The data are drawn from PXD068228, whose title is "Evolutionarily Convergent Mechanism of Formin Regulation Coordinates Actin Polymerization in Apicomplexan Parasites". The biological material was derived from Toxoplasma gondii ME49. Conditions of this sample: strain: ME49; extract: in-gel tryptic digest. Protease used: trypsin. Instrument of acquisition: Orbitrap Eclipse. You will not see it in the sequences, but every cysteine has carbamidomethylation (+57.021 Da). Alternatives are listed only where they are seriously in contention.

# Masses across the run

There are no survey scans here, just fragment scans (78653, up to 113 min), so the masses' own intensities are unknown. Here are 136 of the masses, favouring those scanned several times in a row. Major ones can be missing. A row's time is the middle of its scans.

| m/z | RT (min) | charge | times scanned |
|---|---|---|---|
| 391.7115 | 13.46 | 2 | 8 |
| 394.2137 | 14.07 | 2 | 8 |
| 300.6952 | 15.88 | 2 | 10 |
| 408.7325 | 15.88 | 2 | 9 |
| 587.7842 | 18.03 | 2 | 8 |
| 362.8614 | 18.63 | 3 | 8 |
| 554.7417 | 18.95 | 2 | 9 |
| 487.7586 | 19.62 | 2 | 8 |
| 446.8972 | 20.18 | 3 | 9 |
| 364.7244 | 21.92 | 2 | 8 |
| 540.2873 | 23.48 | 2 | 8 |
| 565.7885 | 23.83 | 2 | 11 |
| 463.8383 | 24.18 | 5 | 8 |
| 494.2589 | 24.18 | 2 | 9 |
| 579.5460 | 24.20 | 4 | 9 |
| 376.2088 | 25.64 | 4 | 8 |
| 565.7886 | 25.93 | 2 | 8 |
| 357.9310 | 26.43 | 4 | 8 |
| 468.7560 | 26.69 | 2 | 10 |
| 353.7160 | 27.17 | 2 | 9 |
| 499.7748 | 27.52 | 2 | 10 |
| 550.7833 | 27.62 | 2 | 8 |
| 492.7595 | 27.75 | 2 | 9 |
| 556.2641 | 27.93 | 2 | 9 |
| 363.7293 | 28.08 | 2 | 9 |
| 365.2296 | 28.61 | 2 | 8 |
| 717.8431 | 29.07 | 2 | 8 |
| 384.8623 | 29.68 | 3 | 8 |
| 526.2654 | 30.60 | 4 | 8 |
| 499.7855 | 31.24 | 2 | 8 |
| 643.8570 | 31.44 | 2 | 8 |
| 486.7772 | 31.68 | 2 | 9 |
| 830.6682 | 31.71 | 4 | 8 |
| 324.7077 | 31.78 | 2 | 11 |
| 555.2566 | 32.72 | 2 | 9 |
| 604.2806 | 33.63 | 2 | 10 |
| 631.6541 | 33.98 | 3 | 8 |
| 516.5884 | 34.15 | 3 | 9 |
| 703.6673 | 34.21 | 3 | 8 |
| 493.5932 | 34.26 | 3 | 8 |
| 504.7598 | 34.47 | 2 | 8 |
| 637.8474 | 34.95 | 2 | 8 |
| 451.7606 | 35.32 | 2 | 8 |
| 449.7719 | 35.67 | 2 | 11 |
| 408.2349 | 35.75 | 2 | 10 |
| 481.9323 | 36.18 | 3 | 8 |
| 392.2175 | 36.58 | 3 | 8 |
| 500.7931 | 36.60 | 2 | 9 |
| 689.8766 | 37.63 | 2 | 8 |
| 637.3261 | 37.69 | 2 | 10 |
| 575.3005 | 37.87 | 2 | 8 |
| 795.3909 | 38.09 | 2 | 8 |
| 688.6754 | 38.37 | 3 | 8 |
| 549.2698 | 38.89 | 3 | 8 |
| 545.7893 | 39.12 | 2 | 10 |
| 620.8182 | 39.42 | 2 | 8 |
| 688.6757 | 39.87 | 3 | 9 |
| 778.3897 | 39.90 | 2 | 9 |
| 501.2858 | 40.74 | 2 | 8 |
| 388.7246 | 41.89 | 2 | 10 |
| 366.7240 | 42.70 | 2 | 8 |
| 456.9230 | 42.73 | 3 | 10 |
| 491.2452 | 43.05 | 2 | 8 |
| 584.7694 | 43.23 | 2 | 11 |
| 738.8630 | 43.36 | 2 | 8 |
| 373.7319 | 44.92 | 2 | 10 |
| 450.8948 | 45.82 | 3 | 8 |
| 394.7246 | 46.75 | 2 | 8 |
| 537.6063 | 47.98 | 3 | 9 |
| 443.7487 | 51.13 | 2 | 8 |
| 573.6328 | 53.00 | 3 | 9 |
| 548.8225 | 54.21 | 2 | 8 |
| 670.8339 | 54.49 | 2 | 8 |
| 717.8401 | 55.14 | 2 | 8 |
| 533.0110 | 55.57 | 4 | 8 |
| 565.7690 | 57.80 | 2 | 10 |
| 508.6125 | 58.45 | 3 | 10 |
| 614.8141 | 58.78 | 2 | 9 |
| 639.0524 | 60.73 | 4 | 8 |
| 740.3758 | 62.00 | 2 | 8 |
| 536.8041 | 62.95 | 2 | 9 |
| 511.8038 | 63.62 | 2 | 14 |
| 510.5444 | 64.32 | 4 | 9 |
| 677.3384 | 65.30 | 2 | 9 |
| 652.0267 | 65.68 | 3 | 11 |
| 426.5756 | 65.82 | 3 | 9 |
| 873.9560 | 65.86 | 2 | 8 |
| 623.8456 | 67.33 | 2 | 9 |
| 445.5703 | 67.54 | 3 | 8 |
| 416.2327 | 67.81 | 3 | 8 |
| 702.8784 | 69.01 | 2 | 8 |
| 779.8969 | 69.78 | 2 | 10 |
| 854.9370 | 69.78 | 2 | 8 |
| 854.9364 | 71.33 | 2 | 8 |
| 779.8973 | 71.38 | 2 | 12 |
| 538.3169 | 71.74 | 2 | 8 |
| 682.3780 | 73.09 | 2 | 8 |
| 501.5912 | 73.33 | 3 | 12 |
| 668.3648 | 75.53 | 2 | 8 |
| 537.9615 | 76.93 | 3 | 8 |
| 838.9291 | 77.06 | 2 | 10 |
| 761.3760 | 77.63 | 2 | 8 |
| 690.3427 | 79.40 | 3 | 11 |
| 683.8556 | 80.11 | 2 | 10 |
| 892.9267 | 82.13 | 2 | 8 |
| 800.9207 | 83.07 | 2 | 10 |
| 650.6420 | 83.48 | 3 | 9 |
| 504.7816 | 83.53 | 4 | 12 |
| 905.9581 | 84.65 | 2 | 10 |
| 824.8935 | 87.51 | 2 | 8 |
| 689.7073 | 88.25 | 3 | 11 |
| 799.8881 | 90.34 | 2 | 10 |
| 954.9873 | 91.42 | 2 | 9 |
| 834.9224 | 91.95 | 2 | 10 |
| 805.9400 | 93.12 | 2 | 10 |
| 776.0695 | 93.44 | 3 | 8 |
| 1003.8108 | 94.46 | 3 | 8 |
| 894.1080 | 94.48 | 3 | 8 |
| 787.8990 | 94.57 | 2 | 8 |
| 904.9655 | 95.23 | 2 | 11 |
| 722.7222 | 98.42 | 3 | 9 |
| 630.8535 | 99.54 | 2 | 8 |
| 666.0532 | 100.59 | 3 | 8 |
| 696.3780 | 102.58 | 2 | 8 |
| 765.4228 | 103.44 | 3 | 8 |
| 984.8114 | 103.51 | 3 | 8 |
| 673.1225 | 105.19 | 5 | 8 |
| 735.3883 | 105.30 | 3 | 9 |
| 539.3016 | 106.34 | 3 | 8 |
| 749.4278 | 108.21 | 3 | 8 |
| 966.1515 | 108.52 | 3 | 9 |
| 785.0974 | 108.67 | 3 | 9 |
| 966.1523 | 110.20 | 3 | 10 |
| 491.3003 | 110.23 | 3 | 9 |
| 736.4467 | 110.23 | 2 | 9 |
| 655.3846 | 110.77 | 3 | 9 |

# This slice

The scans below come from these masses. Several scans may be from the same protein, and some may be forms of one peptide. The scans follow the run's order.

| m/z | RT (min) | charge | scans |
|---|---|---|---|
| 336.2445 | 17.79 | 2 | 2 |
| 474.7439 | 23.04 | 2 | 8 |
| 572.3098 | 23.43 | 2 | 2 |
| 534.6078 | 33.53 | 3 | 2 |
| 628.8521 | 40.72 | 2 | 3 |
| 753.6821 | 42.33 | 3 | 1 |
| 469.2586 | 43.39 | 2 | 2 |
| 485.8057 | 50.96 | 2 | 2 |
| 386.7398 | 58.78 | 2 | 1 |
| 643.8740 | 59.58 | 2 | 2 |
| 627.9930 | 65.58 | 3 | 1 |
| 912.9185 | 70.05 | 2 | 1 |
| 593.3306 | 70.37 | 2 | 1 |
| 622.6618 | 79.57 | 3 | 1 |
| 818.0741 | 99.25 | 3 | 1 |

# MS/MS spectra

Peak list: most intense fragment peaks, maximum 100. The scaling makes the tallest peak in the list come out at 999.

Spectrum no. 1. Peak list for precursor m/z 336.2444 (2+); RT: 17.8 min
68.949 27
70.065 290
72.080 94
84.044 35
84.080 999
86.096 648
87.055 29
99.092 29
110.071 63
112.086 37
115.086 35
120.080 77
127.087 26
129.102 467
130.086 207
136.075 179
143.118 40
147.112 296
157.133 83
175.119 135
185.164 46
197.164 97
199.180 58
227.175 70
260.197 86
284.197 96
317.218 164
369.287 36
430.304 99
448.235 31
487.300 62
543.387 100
Candidates, best first: unknown

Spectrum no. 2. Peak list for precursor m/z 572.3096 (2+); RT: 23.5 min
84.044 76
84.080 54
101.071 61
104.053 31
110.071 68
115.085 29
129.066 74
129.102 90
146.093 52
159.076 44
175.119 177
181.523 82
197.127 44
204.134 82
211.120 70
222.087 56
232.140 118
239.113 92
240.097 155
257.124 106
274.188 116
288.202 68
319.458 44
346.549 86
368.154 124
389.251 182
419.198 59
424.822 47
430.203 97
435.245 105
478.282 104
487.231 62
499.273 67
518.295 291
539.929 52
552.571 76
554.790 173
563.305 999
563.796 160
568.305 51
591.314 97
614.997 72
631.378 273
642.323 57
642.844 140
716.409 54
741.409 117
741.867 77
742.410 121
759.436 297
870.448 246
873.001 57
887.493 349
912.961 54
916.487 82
Candidates, best first:
1. QQQQLETLR	very strong, 99%
Protein: GCF C-terminal domain-containing protein (TGME49_300330, S8G1K1)
Peak labels: 84.044 is imm(E-H2O), 101.071 is a1, 175.119 is y1, 239.113 is b2-H2O, 240.097 is b2-NH3, 257.124 is b2, 288.202 is y2, 368.154 is b3-NH3, 389.251 is y3, 435.245 is y7-H2O²⁺, 499.273 is y8-H2O²⁺, 518.295 is y4, 563.305 is parent-H2O²⁺, 563.796 is parent-NH3²⁺, 631.378 is y5, 742.410 is y6-NH3, 759.436 is y6, 887.493 is y7

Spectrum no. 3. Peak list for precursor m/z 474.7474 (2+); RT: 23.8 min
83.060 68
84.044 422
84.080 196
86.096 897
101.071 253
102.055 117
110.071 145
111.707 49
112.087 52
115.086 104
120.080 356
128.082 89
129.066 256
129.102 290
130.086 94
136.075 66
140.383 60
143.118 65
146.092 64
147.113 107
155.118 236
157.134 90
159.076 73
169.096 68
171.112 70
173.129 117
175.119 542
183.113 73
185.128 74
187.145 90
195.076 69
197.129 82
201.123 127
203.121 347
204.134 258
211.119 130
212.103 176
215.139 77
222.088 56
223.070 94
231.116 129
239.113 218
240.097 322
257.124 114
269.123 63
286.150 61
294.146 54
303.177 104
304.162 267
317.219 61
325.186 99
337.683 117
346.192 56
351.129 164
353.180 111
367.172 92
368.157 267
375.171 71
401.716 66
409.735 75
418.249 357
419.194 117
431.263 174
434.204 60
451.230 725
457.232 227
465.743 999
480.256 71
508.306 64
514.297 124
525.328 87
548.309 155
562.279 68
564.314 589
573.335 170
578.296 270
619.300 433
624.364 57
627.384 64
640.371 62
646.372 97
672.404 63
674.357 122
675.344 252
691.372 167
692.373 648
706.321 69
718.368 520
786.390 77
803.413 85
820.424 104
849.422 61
Candidates, best first:
1. QQQLFER	very strong, 99%
Protein: GCF C-terminal domain-containing protein (TGME49_300330, S8G1K1)
Peak labels: 84.044 is imm(E-H2O), 86.096 is imm(L/I), 101.071 is a1, 102.055 is imm(E), 112.087 is imm(R-NH3), 120.080 is imm(F), 175.119 is y1, 239.113 is b2-H2O, 240.097 is b2-NH3, 257.124 is b2, 286.150 is y2-H2O, 304.162 is y2, 337.683 is y5-H2O²⁺, 367.172 is b3-H2O, 368.157 is b3-NH3, 401.716 is y6-H2O²⁺, 434.204 is y3-NH3, 451.230 is y3, 465.743 is parent-H2O²⁺, 480.256 is b4-H2O, 564.314 is y4, 674.357 is y5-H2O, 675.344 is y5-NH3, 692.373 is y5, 820.424 is y6

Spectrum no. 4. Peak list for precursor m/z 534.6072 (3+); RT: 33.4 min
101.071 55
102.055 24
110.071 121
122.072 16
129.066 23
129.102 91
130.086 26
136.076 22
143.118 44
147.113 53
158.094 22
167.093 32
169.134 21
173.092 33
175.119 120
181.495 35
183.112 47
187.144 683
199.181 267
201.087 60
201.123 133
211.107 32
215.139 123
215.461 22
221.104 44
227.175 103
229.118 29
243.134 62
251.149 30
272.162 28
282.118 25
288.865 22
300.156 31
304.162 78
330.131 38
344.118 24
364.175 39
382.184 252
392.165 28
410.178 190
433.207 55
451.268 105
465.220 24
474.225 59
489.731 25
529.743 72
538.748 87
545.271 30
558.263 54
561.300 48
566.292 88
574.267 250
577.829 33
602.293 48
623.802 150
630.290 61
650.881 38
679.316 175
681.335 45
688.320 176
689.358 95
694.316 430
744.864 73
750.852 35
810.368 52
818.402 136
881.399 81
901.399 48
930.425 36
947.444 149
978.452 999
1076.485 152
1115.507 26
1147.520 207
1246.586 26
Candidates, best first:
1. LLEVAEEEQKEER	very strong, 99%
Protein: GCF C-terminal domain-containing protein (TGME49_300330, S8G1K1)
Peak labels: 101.071 is imm(Q), 102.055 is imm(E), 158.094 is y1-NH3, 175.119 is y1, 199.181 is a2, 227.175 is b2, 300.156 is internal EVA, 304.162 is y2, 330.131 is internal AEE, 433.207 is y3, 465.220 is y7-H2O²⁺, 474.225 is y7²⁺, 529.743 is y8-H2O²⁺, 538.748 is y8²⁺, 561.300 is y4, 574.267 is y9²⁺, 623.802 is y10²⁺, 679.316 is y11-H2O²⁺, 688.320 is y11²⁺, 689.358 is y5, 744.864 is y12²⁺, 818.402 is y6, 930.425 is y7-NH3, 947.444 is y7, 1076.485 is y8, 1147.520 is y9, 1246.586 is y10
Apparently also in the isolation window: TLGASGHPAEDDYIR, 3+, precursor 534.59. Ions: 215.139 is b2, 272.162 is b3, 451.268 is y3, 566.292 is y4, 810.368 is y6, 881.399 is y7, 978.452 is y8, 1115.507 is y9

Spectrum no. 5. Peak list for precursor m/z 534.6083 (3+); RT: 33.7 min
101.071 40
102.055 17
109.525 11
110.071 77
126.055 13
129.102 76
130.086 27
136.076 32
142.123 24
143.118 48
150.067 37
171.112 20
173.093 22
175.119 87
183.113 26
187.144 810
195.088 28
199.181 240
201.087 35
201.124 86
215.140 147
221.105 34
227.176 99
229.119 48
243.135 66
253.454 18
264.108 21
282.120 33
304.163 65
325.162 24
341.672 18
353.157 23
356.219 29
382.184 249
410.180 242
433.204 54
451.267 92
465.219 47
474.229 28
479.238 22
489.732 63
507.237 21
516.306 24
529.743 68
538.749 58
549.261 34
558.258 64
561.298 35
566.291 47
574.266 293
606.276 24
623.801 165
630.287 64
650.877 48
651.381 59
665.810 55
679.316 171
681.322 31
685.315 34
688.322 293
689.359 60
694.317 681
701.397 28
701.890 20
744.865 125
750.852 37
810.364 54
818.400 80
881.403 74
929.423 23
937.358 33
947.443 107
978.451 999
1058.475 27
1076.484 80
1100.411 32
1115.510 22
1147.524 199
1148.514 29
The same precursor as scan 4 and at about the same time. Recurring here: that scan's y7²⁺, y8, y8²⁺, y9, y9²⁺, y10²⁺, y11²⁺ and y12²⁺.
Candidates, best first:
1. LLEVAEEEQKEER	very strong, 99%
Protein: GCF C-terminal domain-containing protein (TGME49_300330, S8G1K1)
Peak labels: 101.071 is imm(Q), 102.055 is imm(E), 175.119 is y1, 199.181 is a2, 227.176 is b2, 304.163 is y2, 356.219 is b3, 433.204 is y3, 465.219 is y7-H2O²⁺, 474.229 is y7²⁺, 529.743 is y8-H2O²⁺, 538.749 is y8²⁺, 561.298 is y4, 574.266 is y9²⁺, 623.801 is y10²⁺, 679.316 is y11-H2O²⁺, 688.322 is y11²⁺, 689.359 is y5, 744.865 is y12²⁺, 818.400 is y6, 947.443 is y7, 1058.475 is y8-H2O, 1076.484 is y8, 1147.524 is y9
Apparently also in the isolation window: TLGASGHPAEDDYIR, 3+, precursor 534.59. Ions: 215.140 is b2, 451.267 is y3, 566.291 is y4, 681.322 is y5, 810.364 is y6, 881.403 is y7, 978.451 is y8, 1115.510 is y9

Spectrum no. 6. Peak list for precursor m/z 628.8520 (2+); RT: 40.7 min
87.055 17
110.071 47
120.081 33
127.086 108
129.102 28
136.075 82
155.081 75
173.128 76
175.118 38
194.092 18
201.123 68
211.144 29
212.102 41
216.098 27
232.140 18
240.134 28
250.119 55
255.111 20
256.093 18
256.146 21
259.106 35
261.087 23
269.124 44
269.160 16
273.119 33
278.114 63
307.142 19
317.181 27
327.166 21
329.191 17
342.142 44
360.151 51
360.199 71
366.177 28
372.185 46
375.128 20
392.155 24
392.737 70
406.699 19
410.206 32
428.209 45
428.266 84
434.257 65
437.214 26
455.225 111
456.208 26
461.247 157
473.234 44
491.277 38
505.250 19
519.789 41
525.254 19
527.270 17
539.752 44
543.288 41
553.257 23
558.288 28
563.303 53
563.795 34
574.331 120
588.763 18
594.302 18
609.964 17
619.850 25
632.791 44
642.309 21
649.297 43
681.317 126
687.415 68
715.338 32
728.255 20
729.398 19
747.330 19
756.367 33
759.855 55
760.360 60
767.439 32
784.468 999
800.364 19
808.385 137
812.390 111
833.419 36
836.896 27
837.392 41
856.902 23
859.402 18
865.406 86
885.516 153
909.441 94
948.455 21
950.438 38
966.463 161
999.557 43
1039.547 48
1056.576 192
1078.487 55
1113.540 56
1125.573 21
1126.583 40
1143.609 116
Candidates, best first:
1. LSGNTPLLTGQR	very strong, 99%
Protein: H(+)-transporting two-sector ATPase (TGME49_256970, A0A125YNI8)
Peak labels: 87.055 is imm(N), 173.128 is a2, 175.118 is y1, 201.123 is b2, 211.144 is internal PL, 216.098 is internal NT, 240.134 is b3-H2O, 255.111 is internal GNT-H2O, 259.106 is internal SGN, 273.119 is internal GNT, 360.151 is internal SGNT, 360.199 is y3, 372.185 is b4, 392.737 is y7²⁺, 434.257 is y8-H2O²⁺, 455.225 is b5-H2O, 456.208 is b5-NH3, 461.247 is y4, 473.234 is b5, 491.277 is y9-H2O²⁺, 519.789 is y10-H2O²⁺, 553.257 is b6-NH3, 563.303 is y11-H2O²⁺, 563.795 is y11-NH3²⁺, 574.331 is y5, 619.850 is parent-H2O²⁺, 687.415 is y6, 767.439 is y7-NH3, 784.468 is y7, 885.516 is y8, 999.557 is y9, 1039.547 is y10-NH3, 1056.576 is y10, 1126.583 is y11-NH3, 1143.609 is y11

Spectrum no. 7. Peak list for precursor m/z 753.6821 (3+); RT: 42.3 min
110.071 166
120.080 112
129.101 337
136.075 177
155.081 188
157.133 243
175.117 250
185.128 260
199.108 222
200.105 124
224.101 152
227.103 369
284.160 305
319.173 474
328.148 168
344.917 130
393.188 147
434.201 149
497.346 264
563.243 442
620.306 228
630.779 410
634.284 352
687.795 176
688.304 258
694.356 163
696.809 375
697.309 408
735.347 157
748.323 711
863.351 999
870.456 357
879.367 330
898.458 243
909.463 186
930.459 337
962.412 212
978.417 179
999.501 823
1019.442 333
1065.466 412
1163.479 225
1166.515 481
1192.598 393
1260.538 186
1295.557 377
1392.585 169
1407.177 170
Candidates, best first:
1. KAALLEEDEPGSGVDNAEDSGR	very strong, 99%
Protein: GCF C-terminal domain-containing protein (TGME49_300330, S8G1K1)
Peak labels: 155.081 is internal PG, 157.133 is internal AL-CO, 175.117 is y1, 185.128 is internal AL, 199.108 is internal EP-CO, 227.103 is internal EP, 319.173 is y3, 434.201 is y4, 497.346 is b5, 563.243 is y5, 630.779 is y13²⁺, 634.284 is y6, 748.323 is y7, 863.351 is y8, 870.456 is b8, 962.412 is y9, 999.501 is b9, 1019.442 is y10, 1260.538 is y13

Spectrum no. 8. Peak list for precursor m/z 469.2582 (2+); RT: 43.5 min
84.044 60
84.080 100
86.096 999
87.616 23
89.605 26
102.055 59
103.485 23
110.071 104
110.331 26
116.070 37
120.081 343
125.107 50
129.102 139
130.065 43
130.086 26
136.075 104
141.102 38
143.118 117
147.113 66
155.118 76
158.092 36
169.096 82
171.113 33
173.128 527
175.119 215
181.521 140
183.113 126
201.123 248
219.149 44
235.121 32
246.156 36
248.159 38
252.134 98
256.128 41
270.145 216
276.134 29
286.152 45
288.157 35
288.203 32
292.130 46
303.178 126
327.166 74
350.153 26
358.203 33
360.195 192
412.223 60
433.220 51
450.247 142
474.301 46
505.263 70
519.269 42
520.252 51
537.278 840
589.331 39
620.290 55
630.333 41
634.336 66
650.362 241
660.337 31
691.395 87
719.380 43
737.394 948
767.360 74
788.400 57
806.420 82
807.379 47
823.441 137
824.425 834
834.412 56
Candidates, best first:
1. LSSISFGAR	very strong, 99%
Protein: GCF C-terminal domain-containing protein (TGME49_300330, S8G1K1)
Peak labels: 86.096 is imm(L/I), 120.081 is imm(F), 158.092 is y1-NH3, 173.128 is a2, 175.119 is y1, 183.113 is b2-H2O, 201.123 is b2, 246.156 is y2, 270.145 is b3-H2O, 276.134 is internal FGA, 286.152 is y3-NH3, 288.157 is b3, 292.130 is internal SFG, 303.178 is y3, 360.195 is y7-H2O²⁺, 433.220 is y4-NH3, 450.247 is y4, 519.269 is y5-H2O, 520.252 is y5-NH3, 537.278 is y5, 650.362 is y6, 719.380 is y7-H2O, 737.394 is y7, 806.420 is y8-H2O, 824.425 is y8

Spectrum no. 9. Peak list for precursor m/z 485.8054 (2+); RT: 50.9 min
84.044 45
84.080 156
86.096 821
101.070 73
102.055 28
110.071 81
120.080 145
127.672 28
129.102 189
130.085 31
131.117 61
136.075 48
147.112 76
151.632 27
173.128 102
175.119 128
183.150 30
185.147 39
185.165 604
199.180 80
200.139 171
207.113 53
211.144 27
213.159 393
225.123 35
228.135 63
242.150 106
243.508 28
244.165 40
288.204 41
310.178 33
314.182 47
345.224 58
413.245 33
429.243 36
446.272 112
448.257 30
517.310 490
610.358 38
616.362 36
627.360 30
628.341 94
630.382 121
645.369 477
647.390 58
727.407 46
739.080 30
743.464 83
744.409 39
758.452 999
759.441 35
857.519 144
Candidates, best first:
1. LVLQATGLR	very strong, 99%
Protein: GCF C-terminal domain-containing protein (TGME49_300330, S8G1K1)
Peak labels: 84.044 is imm(Q-NH3), 86.096 is imm(L/I), 101.070 is imm(Q), 175.119 is y1, 185.165 is a2, 213.159 is b2, 242.150 is internal LQ, 288.204 is y2, 314.182 is y6-H2O²⁺, 345.224 is y3, 429.243 is y4-NH3, 446.272 is y4, 517.310 is y5, 627.360 is y6-H2O, 628.341 is y6-NH3, 645.369 is y6, 758.452 is y7, 857.519 is y8

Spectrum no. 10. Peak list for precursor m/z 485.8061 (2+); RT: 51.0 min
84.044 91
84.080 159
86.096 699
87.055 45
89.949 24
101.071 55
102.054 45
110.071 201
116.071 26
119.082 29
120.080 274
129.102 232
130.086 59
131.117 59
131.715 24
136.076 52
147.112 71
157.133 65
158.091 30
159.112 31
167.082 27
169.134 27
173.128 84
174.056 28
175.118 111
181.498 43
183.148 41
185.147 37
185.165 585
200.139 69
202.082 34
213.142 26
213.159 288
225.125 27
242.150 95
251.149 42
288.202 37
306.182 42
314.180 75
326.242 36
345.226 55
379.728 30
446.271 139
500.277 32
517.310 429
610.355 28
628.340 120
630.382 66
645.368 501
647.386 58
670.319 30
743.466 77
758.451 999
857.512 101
Same precursor as scan 9 and at about the same time. The peaks in common include that scan's y1, y2, y3, y4, y5, y6, y7 and y8.
Candidates, best first:
1. LVLQATGLR	very strong, 99%
Protein: GCF C-terminal domain-containing protein (TGME49_300330, S8G1K1)
Peak labels: 84.044 is imm(Q-NH3), 86.096 is imm(L/I), 101.071 is imm(Q), 158.091 is y1-NH3, 175.118 is y1, 185.165 is a2, 213.159 is b2, 242.150 is internal LQ, 288.202 is y2, 314.180 is y6-H2O²⁺, 326.242 is b3, 345.226 is y3, 379.728 is y7²⁺, 446.271 is y4, 500.277 is y5-NH3, 517.310 is y5, 628.340 is y6-NH3, 645.368 is y6, 758.451 is y7, 857.512 is y8

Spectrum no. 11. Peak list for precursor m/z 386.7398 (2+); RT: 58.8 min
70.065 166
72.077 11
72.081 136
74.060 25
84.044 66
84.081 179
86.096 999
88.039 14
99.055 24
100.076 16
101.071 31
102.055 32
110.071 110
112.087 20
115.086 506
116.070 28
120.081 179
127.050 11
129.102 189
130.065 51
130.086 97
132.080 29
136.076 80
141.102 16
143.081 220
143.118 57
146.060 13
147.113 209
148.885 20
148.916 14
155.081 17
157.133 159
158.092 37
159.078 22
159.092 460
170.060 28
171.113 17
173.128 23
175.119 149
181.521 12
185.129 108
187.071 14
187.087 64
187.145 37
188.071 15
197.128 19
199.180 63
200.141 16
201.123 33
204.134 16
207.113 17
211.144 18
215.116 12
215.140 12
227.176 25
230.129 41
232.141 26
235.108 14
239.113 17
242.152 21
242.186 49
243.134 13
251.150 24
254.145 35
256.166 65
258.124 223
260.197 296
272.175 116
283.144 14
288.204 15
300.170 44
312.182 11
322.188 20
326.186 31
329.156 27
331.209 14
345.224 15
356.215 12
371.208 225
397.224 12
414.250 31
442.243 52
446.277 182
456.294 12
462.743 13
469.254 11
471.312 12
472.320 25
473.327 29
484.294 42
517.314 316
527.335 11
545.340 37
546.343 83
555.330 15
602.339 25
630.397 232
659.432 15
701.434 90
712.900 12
Candidates, best first:
1. AALAWLK	very strong, 99%
Protein: GCF C-terminal domain-containing protein (TGME49_300330, S8G1K1)
Peak labels: 84.081 is imm(K-NH3), 86.096 is imm(L/I), 115.086 is a2, 129.102 is y1-H2O, 130.086 is y1-NH3, 143.081 is b2, 147.113 is y1, 157.133 is internal AL-CO, 159.092 is imm(W), 185.129 is internal AL, 230.129 is internal AW-CO, 242.186 is y2-H2O, 256.166 is b3, 258.124 is internal AW, 260.197 is y2, 272.175 is internal WL-CO, 300.170 is internal WL, 371.208 is internal LAW, 442.243 is internal ALAW, 446.277 is y3, 484.294 is internal LAWL, 517.314 is y4, 630.397 is y5, 701.434 is y6

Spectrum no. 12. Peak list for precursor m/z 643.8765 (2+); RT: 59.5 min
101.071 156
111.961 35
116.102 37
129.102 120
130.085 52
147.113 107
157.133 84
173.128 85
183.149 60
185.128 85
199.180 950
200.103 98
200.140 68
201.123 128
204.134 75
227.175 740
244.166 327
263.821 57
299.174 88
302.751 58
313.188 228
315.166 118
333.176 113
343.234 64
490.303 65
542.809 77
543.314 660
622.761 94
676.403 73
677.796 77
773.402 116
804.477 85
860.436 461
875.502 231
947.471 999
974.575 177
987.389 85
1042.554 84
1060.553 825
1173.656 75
Candidates, best first:
1. IAQVAQSVFVPK	very strong, 99%
Protein: H(+)-transporting two-sector ATPase (TGME49_256970, A0A125YNI8)
Peak labels: 101.071 is imm(Q), 129.102 is y1-H2O, 130.085 is y1-NH3, 147.113 is y1, 157.133 is a2, 185.128 is b2, 244.166 is y2, 299.174 is internal AQV, 313.188 is b3, 315.166 is internal QSV, 343.234 is y3, 490.303 is y4, 542.809 is y10-H2O²⁺, 676.403 is y6, 875.502 is y8, 974.575 is y9, 1173.656 is y11

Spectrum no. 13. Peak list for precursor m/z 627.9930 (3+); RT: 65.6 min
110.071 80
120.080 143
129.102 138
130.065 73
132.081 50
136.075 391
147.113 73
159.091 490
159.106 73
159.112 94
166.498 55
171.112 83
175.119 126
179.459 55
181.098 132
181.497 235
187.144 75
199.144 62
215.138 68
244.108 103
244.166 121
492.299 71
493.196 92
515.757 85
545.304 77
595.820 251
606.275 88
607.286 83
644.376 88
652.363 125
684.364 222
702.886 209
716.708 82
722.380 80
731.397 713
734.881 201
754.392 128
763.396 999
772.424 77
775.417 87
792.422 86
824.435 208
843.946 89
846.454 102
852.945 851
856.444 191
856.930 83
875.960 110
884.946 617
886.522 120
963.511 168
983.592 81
Candidates, best first:
1. IGWGTIYNTM[Oxidation]RPTISR	strong, 90%
Protein: H(+)-transporting two-sector ATPase (TGME49_256970, A0A125YNI8)
Peak labels: 136.075 is imm(Y), 159.091 is imm(W), 171.112 is b2, 175.119 is y1, 652.363 is y11-CH4SO²⁺, 684.364 is y11²⁺, 702.886 is y12-CH4SO²⁺, 731.397 is y13-CH4SO²⁺, 734.881 is y12²⁺, 754.392 is y13-H2O²⁺, 763.396 is y13²⁺, 824.435 is y14-CH4SO²⁺, 852.945 is y15-CH4SO²⁺, 856.444 is y14²⁺, 884.946 is y15²⁺

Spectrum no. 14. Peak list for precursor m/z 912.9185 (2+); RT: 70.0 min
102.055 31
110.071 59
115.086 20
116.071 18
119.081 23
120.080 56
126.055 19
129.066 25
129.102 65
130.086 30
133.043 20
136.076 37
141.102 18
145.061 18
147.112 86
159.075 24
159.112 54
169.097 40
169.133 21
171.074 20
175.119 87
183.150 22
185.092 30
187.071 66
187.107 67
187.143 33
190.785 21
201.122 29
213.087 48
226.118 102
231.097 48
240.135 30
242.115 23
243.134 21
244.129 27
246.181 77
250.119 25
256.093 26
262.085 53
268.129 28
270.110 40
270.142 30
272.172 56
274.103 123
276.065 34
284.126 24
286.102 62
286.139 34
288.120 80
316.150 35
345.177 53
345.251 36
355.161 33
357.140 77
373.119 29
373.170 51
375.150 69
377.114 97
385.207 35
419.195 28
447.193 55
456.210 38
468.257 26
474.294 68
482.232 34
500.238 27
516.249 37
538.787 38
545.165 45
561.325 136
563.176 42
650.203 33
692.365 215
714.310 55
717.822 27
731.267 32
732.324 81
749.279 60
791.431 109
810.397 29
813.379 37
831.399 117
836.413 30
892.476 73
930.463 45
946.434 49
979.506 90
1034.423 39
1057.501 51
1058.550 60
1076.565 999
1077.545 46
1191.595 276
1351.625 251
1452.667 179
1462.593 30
Candidates, best first:
1. VSGETCDPSTVMSEVVK	very strong, 99%
Protein: GCF C-terminal domain-containing protein (TGME49_300330, S8G1K1)
Peak labels: 102.055 is imm(E), 129.102 is y1-H2O, 130.086 is y1-NH3, 133.043 is imm(C(cam)), 145.061 is internal SG, 147.112 is y1, 159.075 is internal GE-CO, 159.112 is a2, 169.097 is b2-H2O, 185.092 is internal PS, 187.071 is internal GE, 187.107 is b2, 201.122 is internal TV, 213.087 is internal DP, 226.118 is b3-H2O, 231.097 is internal ET, 244.129 is b3, 246.181 is y2, 256.093 is internal SGE-H2O, 262.085 is internal TC, 268.129 is internal PST-H2O, 270.110 is internal GET-H2O, 274.103 is internal SGE, 276.065 is internal CD, 286.139 is internal PST, 288.120 is internal GET, 316.150 is internal SEV, 345.177 is a4, 345.251 is y3, 355.161 is b4-H2O, 373.119 is internal CDP, 373.170 is b4, 375.150 is internal SGET, 377.114 is internal TCD, 385.207 is internal PSTV, 419.195 is internal STVM, 447.193 is internal VMSE, 456.210 is b5-H2O, 474.294 is y4, 516.249 is internal PSTVM, 538.787 is y10²⁺, 561.325 is y5, 692.365 is y6, 731.267 is b7-H2O, 749.279 is b7, 791.431 is y7, 892.476 is y8, 979.506 is y9, 1034.423 is b10, 1058.550 is y10-H2O, 1076.565 is y10, 1191.595 is y11, 1351.625 is y12, 1452.667 is y13, 1462.593 is b14-H2O

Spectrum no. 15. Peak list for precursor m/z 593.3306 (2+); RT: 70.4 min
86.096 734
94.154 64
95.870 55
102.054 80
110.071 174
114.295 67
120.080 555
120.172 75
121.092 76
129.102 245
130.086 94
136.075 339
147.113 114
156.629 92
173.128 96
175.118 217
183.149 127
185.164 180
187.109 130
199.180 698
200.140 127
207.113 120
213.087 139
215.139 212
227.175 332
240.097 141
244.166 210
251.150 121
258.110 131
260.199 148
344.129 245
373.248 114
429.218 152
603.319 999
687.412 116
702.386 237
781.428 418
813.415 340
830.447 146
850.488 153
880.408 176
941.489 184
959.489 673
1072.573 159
Candidates, best first:
1. ILEQVPDMIK	very strong, 99%
Protein: GCF C-terminal domain-containing protein (TGME49_300330, S8G1K1)
Peak labels: 86.096 is imm(L/I), 102.054 is imm(E), 129.102 is y1-H2O, 130.086 is y1-NH3, 147.113 is y1, 199.180 is a2, 213.087 is internal PD, 227.175 is b2, 240.097 is internal EQ-H2O, 258.110 is internal EQ, 260.199 is y2, 344.129 is internal PDM, 603.319 is y5, 702.386 is y6, 813.415 is y7-NH3, 830.447 is y7, 941.489 is y8-H2O, 959.489 is y8, 1072.573 is y9

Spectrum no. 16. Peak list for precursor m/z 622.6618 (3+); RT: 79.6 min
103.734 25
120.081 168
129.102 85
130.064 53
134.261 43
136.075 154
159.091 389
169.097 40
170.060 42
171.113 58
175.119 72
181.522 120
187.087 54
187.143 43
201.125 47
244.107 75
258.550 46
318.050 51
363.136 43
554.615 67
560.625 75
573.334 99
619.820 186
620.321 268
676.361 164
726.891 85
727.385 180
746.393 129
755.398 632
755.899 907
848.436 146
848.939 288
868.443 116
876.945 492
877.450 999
Compared with scan 13, this peptide measures about 15.99 Da lighter. The peaks in common include that scan's b2 and y1. Moved by the same mass, divided by the ion's charge: scan 13's y11²⁺ to 676.361, y12²⁺ to 726.891, y13²⁺ to 755.398, y14²⁺ to 848.436, y15²⁺ to 876.945.
Candidates, best first:
1. IGWGTIYNTMRPTISR	very strong, 99%
Protein: H(+)-transporting two-sector ATPase (TGME49_256970, A0A125YNI8)
Peak labels: 136.075 is imm(Y), 159.091 is imm(W), 171.113 is b2, 175.119 is y1, 201.125 is internal IS, 244.107 is internal GW, 573.334 is y5, 619.820 is y10²⁺, 620.321 is y10²⁺ M+1, 676.361 is y11²⁺, 726.891 is y12²⁺, 746.393 is y13-H2O²⁺, 755.398 is y13²⁺, 755.899 is y13²⁺ M+1, 848.436 is y14²⁺, 848.939 is y14²⁺ M+1, 876.945 is y15²⁺, 877.450 is y15²⁺ M+1

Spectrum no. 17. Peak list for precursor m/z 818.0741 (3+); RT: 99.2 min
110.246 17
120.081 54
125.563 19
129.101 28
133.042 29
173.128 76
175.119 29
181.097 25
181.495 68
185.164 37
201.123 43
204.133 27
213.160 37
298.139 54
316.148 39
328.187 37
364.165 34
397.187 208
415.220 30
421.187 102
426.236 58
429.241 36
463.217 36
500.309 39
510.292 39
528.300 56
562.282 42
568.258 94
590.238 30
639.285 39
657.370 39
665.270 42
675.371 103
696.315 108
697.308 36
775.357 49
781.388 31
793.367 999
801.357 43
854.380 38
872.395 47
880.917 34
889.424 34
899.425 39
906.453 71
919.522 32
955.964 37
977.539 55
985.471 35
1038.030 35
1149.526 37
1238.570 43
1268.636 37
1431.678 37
Candidates, best first:
1. VLDSLFPTVQGGTCAIPGAFGCGK	very strong, 99%
Protein: H(+)-transporting two-sector ATPase (TGME49_256970, A0A125YNI8)
Peak labels: 120.081 is imm(F), 129.101 is y1-H2O, 133.042 is imm(C(cam)), 173.128 is internal SL-CO, 185.164 is a2, 201.123 is internal SL, 204.133 is y2, 213.160 is b2, 298.139 is internal LDS-H2O, 316.148 is internal LDS, 328.187 is b3, 364.165 is y3, 397.187 is y8²⁺, 415.220 is b4, 421.187 is y4, 426.236 is internal PTVQ, 463.217 is internal DSLF, 500.309 is a5, 510.292 is b5-H2O, 528.300 is b5, 568.258 is y5, 590.238 is internal PGAFGC, 675.371 is b6, 696.315 is y7, 793.367 is y8, 880.917 is y18-NH3²⁺, 889.424 is y18²⁺, 906.453 is y9, 1238.570 is y12

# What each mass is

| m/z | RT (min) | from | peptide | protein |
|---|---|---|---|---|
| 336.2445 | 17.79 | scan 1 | not assigned | - |
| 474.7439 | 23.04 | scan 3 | QQQLFER | GCF C-terminal domain-containing protein (S8G1K1) |
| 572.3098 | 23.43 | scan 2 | QQQQLETLR | GCF C-terminal domain-containing protein (S8G1K1) |
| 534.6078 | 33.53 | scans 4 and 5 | LLEVAEEEQKEER | GCF C-terminal domain-containing protein (S8G1K1) |
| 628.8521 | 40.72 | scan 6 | LSGNTPLLTGQR | H(+)-transporting two-sector ATPase (A0A125YNI8) |
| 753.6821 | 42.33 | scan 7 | KAALLEEDEPGSGVDNAEDSGR | GCF C-terminal domain-containing protein (S8G1K1) |
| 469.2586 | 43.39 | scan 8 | LSSISFGAR | GCF C-terminal domain-containing protein (S8G1K1) |
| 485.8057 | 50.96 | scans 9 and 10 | LVLQATGLR | GCF C-terminal domain-containing protein (S8G1K1) |
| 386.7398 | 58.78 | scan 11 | AALAWLK | GCF C-terminal domain-containing protein (S8G1K1) |
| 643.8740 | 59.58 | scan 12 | IAQVAQSVFVPK | H(+)-transporting two-sector ATPase (A0A125YNI8) |
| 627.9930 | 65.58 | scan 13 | IGWGTIYNTM[Oxidation]RPTISR | H(+)-transporting two-sector ATPase (A0A125YNI8) |
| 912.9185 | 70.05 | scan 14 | VSGETCDPSTVMSEVVK | GCF C-terminal domain-containing protein (S8G1K1) |
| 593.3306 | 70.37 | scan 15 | ILEQVPDMIK | GCF C-terminal domain-containing protein (S8G1K1) |
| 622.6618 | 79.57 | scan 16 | IGWGTIYNTMRPTISR | H(+)-transporting two-sector ATPase (A0A125YNI8) |
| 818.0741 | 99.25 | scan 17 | VLDSLFPTVQGGTCAIPGAFGCGK | H(+)-transporting two-sector ATPase (A0A125YNI8) |

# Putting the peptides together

- Scans 2, 3, 4, 5, 7, 8, 9, 10, 11, 14 and 15: 9 peptides of GCF C-terminal domain-containing protein (TGME49_300330, S8G1K1). These scans cover residues 16-46, 253-261, 433-441, 525-531, 626-632, 640-652, 909-918 and 1007-1023 of its 1262 residues.
- Scans 6, 12, 13, 16 and 17: 4 peptides of H(+)-transporting two-sector ATPase (TGME49_256970, A0A125YNI8). These scans cover residues 107-118, 220-255 and 564-579 of its 616 residues.